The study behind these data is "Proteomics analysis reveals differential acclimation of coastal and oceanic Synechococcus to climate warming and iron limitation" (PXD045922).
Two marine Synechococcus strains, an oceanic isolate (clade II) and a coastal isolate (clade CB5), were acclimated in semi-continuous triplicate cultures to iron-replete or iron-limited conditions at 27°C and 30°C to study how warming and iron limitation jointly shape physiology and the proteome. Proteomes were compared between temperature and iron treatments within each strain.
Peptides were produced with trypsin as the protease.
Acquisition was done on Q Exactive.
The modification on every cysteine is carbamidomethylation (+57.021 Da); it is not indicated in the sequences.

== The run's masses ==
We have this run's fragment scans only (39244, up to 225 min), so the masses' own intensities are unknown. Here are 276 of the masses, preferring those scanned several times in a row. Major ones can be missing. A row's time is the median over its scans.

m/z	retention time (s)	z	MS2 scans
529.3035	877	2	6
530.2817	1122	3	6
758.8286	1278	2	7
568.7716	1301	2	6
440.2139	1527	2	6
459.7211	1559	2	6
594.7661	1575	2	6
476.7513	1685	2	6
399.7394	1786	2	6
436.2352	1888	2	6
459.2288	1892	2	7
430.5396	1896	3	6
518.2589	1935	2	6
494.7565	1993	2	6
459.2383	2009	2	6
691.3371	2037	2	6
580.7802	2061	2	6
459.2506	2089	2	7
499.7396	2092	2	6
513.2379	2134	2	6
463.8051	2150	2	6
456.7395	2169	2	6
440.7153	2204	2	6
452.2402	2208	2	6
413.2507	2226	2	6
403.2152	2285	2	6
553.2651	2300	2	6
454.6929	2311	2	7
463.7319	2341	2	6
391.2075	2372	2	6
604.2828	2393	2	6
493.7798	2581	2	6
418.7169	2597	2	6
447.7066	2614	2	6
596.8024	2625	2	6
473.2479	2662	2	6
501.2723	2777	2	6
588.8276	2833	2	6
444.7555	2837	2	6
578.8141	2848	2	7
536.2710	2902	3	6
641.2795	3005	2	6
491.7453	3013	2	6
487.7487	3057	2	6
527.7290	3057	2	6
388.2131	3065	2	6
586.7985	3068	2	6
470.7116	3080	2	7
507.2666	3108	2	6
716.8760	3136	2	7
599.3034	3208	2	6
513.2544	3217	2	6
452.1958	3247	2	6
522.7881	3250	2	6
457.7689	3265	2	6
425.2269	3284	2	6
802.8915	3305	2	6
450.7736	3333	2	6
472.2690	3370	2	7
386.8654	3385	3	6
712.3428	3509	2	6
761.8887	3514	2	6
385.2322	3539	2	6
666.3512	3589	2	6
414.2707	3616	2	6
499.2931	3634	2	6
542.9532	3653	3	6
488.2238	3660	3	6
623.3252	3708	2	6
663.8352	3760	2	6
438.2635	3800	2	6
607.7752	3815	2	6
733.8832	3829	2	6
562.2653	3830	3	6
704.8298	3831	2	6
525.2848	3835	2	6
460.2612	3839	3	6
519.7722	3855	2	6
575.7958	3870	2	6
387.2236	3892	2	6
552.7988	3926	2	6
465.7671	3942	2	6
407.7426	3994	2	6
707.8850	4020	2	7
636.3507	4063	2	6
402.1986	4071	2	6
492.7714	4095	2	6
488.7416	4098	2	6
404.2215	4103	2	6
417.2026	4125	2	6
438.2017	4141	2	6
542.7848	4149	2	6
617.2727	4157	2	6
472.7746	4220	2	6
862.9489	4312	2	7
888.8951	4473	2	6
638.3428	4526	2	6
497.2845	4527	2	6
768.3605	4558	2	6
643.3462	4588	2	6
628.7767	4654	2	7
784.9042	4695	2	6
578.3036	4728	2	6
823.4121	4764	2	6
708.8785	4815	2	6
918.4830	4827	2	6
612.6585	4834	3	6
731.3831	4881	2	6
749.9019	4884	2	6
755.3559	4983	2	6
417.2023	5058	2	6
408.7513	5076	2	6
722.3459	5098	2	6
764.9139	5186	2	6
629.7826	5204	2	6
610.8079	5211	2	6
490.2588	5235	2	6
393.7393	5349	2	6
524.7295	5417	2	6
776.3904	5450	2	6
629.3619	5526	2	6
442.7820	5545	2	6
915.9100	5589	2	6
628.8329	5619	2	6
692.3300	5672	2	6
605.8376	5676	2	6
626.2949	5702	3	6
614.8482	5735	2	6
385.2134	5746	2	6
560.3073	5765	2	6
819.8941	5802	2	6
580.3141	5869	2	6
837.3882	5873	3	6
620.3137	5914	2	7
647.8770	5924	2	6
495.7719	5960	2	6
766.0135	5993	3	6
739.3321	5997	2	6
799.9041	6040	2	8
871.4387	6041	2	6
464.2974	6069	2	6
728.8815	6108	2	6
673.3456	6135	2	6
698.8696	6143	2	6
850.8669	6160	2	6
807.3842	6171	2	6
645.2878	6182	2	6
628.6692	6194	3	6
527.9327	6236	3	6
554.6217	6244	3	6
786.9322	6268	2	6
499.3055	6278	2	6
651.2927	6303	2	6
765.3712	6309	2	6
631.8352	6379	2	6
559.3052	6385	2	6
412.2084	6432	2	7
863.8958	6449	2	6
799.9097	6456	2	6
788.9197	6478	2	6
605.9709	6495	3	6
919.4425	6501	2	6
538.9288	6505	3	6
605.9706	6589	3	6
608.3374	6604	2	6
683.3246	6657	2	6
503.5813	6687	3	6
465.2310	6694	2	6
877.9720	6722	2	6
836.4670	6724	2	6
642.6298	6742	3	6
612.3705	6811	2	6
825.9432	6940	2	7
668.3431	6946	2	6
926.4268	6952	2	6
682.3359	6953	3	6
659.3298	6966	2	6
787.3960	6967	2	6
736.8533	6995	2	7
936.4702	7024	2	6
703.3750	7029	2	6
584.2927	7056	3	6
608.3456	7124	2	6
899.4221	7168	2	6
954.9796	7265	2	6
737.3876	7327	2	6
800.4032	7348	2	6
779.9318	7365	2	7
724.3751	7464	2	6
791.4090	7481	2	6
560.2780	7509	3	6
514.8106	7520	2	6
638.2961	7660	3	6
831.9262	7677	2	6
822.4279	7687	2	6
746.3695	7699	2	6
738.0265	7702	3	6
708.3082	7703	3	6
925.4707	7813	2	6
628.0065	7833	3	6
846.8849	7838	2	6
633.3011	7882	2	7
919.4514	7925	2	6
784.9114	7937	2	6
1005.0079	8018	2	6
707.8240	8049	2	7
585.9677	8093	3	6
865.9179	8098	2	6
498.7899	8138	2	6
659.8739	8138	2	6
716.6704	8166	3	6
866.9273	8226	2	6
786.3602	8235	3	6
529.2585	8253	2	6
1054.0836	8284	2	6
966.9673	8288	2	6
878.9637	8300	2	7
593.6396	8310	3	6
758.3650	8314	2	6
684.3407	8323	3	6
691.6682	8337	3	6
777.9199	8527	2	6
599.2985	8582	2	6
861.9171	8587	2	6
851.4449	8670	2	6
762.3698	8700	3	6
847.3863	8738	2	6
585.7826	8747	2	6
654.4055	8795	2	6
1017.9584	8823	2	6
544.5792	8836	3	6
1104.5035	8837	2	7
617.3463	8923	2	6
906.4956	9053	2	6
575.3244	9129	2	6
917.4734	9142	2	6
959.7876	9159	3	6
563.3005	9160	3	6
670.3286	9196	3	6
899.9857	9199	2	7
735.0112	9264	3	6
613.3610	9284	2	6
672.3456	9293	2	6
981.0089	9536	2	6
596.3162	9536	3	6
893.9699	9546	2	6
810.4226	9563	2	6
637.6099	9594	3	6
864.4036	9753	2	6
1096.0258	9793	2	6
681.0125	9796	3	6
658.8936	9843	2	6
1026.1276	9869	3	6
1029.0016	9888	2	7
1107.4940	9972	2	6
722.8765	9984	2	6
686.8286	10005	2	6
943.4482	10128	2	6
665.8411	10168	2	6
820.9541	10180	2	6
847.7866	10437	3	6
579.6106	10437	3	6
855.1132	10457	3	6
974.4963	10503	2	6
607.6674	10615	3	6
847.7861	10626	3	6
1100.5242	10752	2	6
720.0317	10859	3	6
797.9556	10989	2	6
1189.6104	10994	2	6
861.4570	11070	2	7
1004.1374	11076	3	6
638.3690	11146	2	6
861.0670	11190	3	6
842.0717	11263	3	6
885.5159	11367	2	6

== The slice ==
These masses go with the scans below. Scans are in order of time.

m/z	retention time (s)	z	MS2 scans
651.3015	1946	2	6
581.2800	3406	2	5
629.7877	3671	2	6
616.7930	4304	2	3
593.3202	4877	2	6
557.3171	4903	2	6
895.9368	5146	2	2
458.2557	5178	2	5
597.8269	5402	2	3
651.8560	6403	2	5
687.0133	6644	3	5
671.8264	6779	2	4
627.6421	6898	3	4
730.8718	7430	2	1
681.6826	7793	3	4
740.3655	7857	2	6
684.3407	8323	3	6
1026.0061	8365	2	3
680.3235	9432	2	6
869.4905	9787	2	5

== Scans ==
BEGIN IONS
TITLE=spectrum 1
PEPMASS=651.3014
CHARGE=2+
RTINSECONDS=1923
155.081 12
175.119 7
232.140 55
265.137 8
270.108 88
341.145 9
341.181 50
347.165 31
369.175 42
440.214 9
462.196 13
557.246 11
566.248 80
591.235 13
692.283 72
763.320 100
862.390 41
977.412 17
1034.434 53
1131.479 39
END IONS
Peak identities:
155.081 → internal PG
175.119 → y1+
232.140 → y2+
270.108 → internal PGD
341.145 → internal APGD
347.165 → y3+
369.175 → internal PGDV
440.214 → b5+
462.196 → y4+
557.246 → y11-H2O++
566.248 → y11++
591.235 → y5+
692.283 → y6+
763.320 → y7+
862.390 → y8+
977.412 → y9+
1034.434 → y10+
1131.479 → y11+
Proposed peptide: VAPGDVATEDDGR
Conf.: firm, 99%
Other candidates: none

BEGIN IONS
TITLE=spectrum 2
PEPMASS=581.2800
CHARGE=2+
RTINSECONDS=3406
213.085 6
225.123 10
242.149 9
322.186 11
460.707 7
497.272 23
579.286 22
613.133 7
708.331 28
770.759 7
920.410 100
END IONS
Peak identities:
213.085 → internal PD
225.123 → b2-NH3+
242.149 → b2+
322.186 → y2+
460.707 → y8++
579.286 → y5+
708.331 → y6+
920.410 → y8+
Proposed peptide: IQPDEGAEFR
Conf.: good, 90%
Other candidates: none

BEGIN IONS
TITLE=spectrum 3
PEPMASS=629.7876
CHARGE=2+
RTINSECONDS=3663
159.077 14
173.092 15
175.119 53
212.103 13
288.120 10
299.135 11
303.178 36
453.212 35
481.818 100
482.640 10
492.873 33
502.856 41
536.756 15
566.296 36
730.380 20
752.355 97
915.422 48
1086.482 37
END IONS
Peak identities:
159.077 → internal TG
173.092 → b2+
175.119 → y1+
212.103 → b3-H2O+
453.212 → y3+
566.296 → y4+
752.355 → y6+
915.422 → y7+
1086.482 → y9+
Proposed peptide: ATGNYGEIYDR
Conf.: firm, 99%
Other candidates: none

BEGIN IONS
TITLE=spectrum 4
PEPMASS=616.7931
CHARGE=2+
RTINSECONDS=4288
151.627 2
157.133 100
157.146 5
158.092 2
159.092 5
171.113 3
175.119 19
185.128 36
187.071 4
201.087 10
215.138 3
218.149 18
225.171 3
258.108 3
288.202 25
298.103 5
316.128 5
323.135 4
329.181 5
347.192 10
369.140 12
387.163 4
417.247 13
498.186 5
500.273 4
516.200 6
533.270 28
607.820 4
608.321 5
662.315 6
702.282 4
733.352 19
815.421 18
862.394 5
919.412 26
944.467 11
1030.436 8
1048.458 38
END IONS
Peak identities:
157.133 → a2+
159.092 → imm(W)
185.128 → b2+
187.071 → internal EG
201.087 → internal EA
218.149 → y2+
258.108 → internal GEA
316.128 → internal EW
329.181 → y3-H2O+
347.192 → y3+
533.270 → y4+
662.315 → y5+
733.352 → y6+
862.394 → y7+
919.412 → y8+
1048.458 → y9+
Proposed peptide: AIEGEAEWEAK
Conf.: fair, 70%
Other candidates: ALEGEAEWEAK - speculative, 30%

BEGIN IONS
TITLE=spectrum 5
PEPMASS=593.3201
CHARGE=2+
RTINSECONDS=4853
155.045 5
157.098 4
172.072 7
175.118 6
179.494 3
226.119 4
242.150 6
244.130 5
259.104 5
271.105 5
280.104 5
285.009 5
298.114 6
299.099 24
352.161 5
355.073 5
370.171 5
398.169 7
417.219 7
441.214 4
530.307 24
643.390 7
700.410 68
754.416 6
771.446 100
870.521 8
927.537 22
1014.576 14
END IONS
Peak identities: nothing assigned
Proposed peptide: no reliable match

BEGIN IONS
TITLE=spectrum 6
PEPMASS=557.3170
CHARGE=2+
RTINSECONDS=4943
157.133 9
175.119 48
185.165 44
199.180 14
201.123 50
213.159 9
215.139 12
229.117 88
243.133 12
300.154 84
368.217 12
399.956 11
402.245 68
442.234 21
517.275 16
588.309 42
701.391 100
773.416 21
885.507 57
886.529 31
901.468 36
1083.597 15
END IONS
Peak identities:
175.119 → y1+
201.123 → a2+
229.117 → b2+
300.154 → b3+
402.245 → y4+
517.275 → y5+
588.309 → y6+
701.391 → y7+
885.507 → y9+
Proposed peptide: VEAILADGVAR
Conf.: firm, 99%
Other candidates: none

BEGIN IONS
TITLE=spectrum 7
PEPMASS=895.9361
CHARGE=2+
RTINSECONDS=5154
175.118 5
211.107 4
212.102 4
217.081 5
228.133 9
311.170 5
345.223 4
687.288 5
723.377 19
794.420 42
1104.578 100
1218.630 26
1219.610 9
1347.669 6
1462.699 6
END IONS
Peak identities:
175.118 → y1+
211.107 → b2-NH3+
212.102 → internal NP
217.081 → internal TD
228.133 → b2+
311.170 → b3-H2O+
345.223 → y3+
687.288 → b6+
723.377 → y6+
794.420 → y7+
1104.578 → y10+
1218.630 → y11+
1347.669 → y12+
1462.699 → y13+
Proposed peptide: LNTDENPNVASQYGIR
Conf.: firm, 99%
Other candidates: none

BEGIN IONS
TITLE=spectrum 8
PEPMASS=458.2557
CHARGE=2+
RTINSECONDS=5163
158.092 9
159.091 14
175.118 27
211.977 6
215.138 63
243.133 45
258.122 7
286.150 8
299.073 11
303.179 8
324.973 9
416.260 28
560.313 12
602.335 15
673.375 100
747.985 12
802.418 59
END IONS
Peak identities:
158.092 → y1-NH3+
159.091 → imm(W)
175.118 → y1+
215.138 → a2+
243.133 → b2+
258.122 → internal AW
286.150 → y2-NH3+
303.179 → y2+
416.260 → y3+
602.335 → y4+
673.375 → y5+
802.418 → y6+
Proposed peptide: LEAWLQR
Conf.: firm, 99%
Other candidates: none

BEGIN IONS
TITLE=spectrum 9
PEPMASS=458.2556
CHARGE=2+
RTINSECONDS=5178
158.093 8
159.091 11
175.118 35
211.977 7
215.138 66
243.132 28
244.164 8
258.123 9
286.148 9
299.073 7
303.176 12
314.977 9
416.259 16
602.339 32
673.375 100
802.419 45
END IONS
The same precursor as scan 8 and at about the same time. The peaks in common include that scan's b2+, y1+, y2+, y3+, y4+, y5+ and y6+.
Peak identities:
158.093 → y1-NH3+
159.091 → imm(W)
175.118 → y1+
215.138 → a2+
243.132 → b2+
258.123 → internal AW
286.148 → y2-NH3+
303.176 → y2+
416.259 → y3+
602.339 → y4+
673.375 → y5+
802.419 → y6+
Proposed peptide: LEAWLQR
Conf.: firm, 99%
Other candidates: none

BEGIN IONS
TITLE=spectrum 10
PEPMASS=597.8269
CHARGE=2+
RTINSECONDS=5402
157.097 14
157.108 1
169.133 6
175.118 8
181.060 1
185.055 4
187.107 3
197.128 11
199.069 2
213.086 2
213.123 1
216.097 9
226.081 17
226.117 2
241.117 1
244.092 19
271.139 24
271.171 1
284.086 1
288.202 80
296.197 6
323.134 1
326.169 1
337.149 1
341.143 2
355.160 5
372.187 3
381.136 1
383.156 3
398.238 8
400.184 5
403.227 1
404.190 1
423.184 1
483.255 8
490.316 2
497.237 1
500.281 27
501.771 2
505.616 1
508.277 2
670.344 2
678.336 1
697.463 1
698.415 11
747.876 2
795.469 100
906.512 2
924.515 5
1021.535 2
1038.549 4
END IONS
Peak identities:
157.097 → b2+
157.108 → y1-H2O+
169.133 → internal PV-CO
175.118 → y1+
197.128 → internal PV
213.086 → internal PD
216.097 → internal NE-CO
226.081 → internal NE-H2O
244.092 → internal NE
271.139 → b3+
288.202 → y2+
296.197 → internal PVV
323.134 → internal NEP-H2O
326.169 → internal EPV
341.143 → internal NEP
372.187 → a4+
383.156 → b4-NH3+
398.238 → y7++
400.184 → b4+
403.227 → y3+
483.255 → y4-NH3+
497.237 → b5+
500.281 → y4+
508.277 → internal PVVPD
698.415 → y6+
795.469 → y7+
924.515 → y8+
1021.535 → y9-NH3+
1038.549 → y9+
Proposed peptide: GVNEPVVPDIR
Conf.: firm, 99%
Other candidates: none

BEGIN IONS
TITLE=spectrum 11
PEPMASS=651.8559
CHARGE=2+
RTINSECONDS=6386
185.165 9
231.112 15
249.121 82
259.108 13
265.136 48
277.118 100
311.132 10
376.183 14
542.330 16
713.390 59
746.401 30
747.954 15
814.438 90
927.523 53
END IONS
Peak identities:
249.121 → a2+
259.108 → b2-H2O+
277.118 → b2+
376.183 → b3+
542.330 → y5+
713.390 → y7+
814.438 → y8+
927.523 → y9+
Proposed peptide: EFVITGNGPQIK
Conf.: good, 90%
Other candidates: none

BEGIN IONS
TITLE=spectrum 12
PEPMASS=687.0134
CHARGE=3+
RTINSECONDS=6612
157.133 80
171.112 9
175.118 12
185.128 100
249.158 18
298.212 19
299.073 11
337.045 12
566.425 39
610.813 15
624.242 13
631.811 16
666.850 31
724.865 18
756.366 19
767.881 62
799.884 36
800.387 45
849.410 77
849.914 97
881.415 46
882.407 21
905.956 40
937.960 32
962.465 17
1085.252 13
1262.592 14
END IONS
Peak identities: nothing assigned
Proposed peptide: not identified

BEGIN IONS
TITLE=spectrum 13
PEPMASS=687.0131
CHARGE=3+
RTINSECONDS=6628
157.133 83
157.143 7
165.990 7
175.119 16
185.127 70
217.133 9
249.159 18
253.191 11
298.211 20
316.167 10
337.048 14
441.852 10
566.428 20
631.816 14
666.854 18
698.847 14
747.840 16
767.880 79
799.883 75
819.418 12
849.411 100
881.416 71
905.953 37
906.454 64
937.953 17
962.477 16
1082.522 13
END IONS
Peak identities:
157.133 → a2+
175.119 → y1+
185.127 → b2+
298.211 → b3+
666.854 → y12-CH4SO++
698.847 → y12++
747.840 → y13-NH3++
767.880 → y14-CH4SO++
799.883 → y14++
849.411 → y15-CH4SO++
881.416 → y15++
905.953 → y16-CH4SO++
906.454 → y16-CH4SO++ 13C
937.953 → y16++
Proposed peptide: ALLYSDITR[Methyl]PGGNM[Oxidation]YTTR
Conf.: speculative, 25%
Other candidates: ALLYSDITR[Methyl]P[Oxidation]GGNMYTTR - speculative, 10%; something else - fair, 65%

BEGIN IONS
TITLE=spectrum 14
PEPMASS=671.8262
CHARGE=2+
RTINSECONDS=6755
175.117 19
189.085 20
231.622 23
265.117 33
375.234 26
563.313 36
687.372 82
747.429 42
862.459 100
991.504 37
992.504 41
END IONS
Peak identities:
175.117 → y1+
189.085 → b2+
375.234 → y3+
563.313 → y5+
747.429 → y7+
862.459 → y8+
991.504 → y9+
992.504 → y9+ 13C
Proposed peptide: TSYEDAITSLSR
Conf.: firm, 99%
Other candidates: none

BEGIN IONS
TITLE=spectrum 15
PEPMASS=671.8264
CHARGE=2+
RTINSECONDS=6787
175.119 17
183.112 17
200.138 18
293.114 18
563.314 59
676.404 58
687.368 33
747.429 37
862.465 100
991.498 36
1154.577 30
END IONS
The same precursor as scan 14. Recurring here: scan 14's y1+, y5+, y7+, y8+ and y9+.
Peak identities:
175.119 → y1+
293.114 → internal YE
563.314 → y5+
676.404 → y6+
747.429 → y7+
862.465 → y8+
991.498 → y9+
1154.577 → y10+
Proposed peptide: TSYEDAITSLSR
Conf.: firm, 99%
Other candidates: none

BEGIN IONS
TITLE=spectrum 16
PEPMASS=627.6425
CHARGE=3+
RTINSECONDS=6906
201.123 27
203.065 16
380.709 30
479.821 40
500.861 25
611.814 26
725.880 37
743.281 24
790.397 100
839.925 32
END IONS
Peak identities:
203.065 → b2+
380.709 → y6++
611.814 → y10++
725.880 → y12++
790.397 → y13++
839.925 → y14++
Proposed peptide: SDVEEVYLADRPANFR
Conf.: good, 90%
Other candidates: none

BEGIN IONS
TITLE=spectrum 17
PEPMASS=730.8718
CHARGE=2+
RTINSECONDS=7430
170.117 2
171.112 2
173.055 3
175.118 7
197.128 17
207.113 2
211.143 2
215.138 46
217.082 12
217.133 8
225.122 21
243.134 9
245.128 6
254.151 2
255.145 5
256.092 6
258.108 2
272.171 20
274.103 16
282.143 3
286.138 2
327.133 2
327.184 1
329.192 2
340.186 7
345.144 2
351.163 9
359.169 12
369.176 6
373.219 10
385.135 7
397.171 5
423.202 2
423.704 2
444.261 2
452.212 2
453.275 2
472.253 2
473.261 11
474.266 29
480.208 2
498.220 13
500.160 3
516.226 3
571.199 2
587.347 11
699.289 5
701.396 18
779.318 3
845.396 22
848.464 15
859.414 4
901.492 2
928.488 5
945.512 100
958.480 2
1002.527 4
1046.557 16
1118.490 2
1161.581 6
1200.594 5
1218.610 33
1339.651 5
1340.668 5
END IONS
Peak identities: nothing assigned
Proposed peptide: none found

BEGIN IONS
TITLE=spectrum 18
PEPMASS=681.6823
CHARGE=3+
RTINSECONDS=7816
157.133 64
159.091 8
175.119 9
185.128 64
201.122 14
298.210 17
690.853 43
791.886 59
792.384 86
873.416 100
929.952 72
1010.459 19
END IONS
Peak identities:
157.133 → a2+
175.119 → y1+
185.128 → b2+
298.210 → b3+
690.853 → y12++
791.886 → y14++
792.384 → y14++ 13C
873.416 → y15++
929.952 → y16++
Proposed peptide: ALLYSDITR[Methyl]PGGNMYTTR
Conf.: speculative, 30%
Other candidates: ALLYSDITRPGGNMYTTR[Methyl] - speculative, 5%; something else - fair, 65%

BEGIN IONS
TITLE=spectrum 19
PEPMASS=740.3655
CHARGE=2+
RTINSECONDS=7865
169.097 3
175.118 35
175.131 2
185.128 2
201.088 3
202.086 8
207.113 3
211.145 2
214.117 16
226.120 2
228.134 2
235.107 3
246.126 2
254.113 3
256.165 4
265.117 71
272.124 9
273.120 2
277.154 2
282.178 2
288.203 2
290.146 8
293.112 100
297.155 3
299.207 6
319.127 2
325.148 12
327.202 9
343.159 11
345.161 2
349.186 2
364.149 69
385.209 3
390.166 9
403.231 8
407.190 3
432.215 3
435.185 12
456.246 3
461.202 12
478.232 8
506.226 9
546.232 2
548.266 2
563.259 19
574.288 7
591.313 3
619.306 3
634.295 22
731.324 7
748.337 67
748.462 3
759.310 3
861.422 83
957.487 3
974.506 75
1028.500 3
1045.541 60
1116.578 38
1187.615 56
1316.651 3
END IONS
Peak identities:
175.118 → y1+
185.128 → internal AL
201.088 → internal EA
214.117 → internal AAA
228.134 → internal LN
254.113 → internal EAA-H2O
256.165 → internal AAL
265.117 → a2+
272.124 → internal EAA
273.120 → y2-NH3+
290.146 → y2+
293.112 → b2+
327.202 → internal AAAL
343.159 → internal EAAA
364.149 → b3+
403.231 → y3+
407.190 → a4+
435.185 → b4+
506.226 → b5+
546.232 → y4-NH3+
563.259 → y4+
591.313 → a6+
619.306 → b6+
634.295 → y5+
748.337 → y6+
861.422 → y7+
957.487 → y8-NH3+
974.506 → y8+
1045.541 → y9+
1116.578 → y10+
1187.615 → y11+
1316.651 → y12+
Proposed peptide: YEAAALLNACLDR
Conf.: firm, 99%
Other candidates: none

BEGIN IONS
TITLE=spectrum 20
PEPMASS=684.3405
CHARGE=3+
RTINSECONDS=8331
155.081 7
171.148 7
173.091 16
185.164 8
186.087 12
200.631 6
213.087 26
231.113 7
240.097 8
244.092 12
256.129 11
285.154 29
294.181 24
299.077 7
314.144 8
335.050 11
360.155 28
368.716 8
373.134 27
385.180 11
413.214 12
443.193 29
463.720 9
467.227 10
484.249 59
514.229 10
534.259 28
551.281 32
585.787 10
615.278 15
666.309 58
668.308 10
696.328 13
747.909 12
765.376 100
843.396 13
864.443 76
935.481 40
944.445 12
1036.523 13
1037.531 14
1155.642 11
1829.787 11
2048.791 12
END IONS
Peak identities:
155.081 → internal TA-H2O
173.091 → internal TA
186.087 → internal GQ
213.087 → internal PD
244.092 → internal DQ
285.154 → b3+
294.181 → y2+
314.144 → internal GQQ
360.155 → internal PDF
373.134 → internal DQE
385.180 → internal GQQA
413.214 → b4+
467.227 → b5-NH3+
484.249 → b5+
534.259 → y4-NH3+
551.281 → y4+
666.309 → y5+
696.328 → b7+
765.376 → y6+
843.396 → b8+
864.443 → y7+
935.481 → y8+
944.445 → b9+
1036.523 → y9+
1037.531 → y9+ 13C
Proposed peptide: VGQQAPDFTATAVVDQEFK
Conf.: firm, 99%
Other candidates: none

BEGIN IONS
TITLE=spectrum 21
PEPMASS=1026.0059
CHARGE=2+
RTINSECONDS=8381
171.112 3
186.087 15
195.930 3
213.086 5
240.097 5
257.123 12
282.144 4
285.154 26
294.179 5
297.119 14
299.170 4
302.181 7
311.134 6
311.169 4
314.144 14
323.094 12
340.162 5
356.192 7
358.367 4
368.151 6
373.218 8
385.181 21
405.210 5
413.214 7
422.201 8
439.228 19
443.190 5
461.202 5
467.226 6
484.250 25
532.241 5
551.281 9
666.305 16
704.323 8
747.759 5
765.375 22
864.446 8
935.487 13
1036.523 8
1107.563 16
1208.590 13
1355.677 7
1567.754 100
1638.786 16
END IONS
Same neutral mass as scan 20, in a different charge state. Shared peaks include that scan's b5+, y2+, y4+, y5+, y6+, y7+, y8+ and y9+.
Peak identities:
171.112 → internal AV
186.087 → internal GQ
213.086 → internal PD
257.123 → internal QQ
285.154 → b3+
294.179 → y2+
314.144 → internal GQQ
385.181 → internal GQQA
405.210 → y3-H2O+
413.214 → b4+
461.202 → internal PDFT
467.226 → b5-NH3+
484.250 → b5+
532.241 → internal PDFTA
551.281 → y4+
666.305 → y5+
765.375 → y6+
864.446 → y7+
935.487 → y8+
1036.523 → y9+
1107.563 → y10+
1355.677 → y12+
1567.754 → y14+
1638.786 → y15+
Proposed peptide: VGQQAPDFTATAVVDQEFK
Conf.: firm, 99%
Other candidates: none

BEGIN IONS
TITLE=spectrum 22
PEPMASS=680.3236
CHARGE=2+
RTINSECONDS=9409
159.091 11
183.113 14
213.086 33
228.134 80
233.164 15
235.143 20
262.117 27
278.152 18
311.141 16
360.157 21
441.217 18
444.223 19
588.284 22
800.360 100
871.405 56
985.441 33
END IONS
Peak identities:
213.086 → internal PD
228.134 → b3+
262.117 → internal FN
278.152 → y2+
311.141 → internal FY
360.157 → internal PDF
441.217 → y3+
588.284 → y4+
800.360 → y6+
871.405 → y7+
985.441 → y8+
Proposed peptide: GGLFNAPDFYMK
Conf.: firm, 99%
Other candidates: none

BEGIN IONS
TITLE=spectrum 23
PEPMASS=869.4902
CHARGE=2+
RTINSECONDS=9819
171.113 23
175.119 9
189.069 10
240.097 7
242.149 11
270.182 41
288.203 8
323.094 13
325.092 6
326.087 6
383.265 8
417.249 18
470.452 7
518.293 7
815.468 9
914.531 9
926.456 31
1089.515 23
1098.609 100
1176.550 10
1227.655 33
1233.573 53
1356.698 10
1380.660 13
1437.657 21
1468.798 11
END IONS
Peak identities:
171.113 → b2+
175.119 → y1+
242.149 → internal LQ
270.182 → b3+
383.265 → b4+
417.249 → y3+
815.468 → y7+
914.531 → y8+
1098.609 → y10+
1227.655 → y11+
1468.798 → y13+
Proposed peptide: GIVLQEPSVVALDLER
Conf.: firm, 99%
Other candidates: none

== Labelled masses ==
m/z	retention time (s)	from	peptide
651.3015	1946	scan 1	VAPGDVATEDDGR
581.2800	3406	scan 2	IQPDEGAEFR
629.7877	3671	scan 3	ATGNYGEIYDR
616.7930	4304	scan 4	AIEGEAEWEAK (I or L uncertain)
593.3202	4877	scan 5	unknown
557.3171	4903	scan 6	VEAILADGVAR
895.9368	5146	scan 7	LNTDENPNVASQYGIR
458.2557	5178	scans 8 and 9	LEAWLQR
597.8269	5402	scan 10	GVNEPVVPDIR
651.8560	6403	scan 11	EFVITGNGPQIK
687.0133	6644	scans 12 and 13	ALLYSDITR[Methyl]PGGNM[Oxidation]YTTR (only a guess)
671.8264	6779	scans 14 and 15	TSYEDAITSLSR
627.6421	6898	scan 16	SDVEEVYLADRPANFR
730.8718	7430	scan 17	unknown
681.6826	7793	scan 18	ALLYSDITR[Methyl]PGGNMYTTR (only a guess)
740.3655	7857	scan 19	YEAAALLNACLDR
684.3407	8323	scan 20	VGQQAPDFTATAVVDQEFK
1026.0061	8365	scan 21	VGQQAPDFTATAVVDQEFK
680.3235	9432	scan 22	GGLFNAPDFYMK
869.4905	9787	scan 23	GIVLQEPSVVALDLER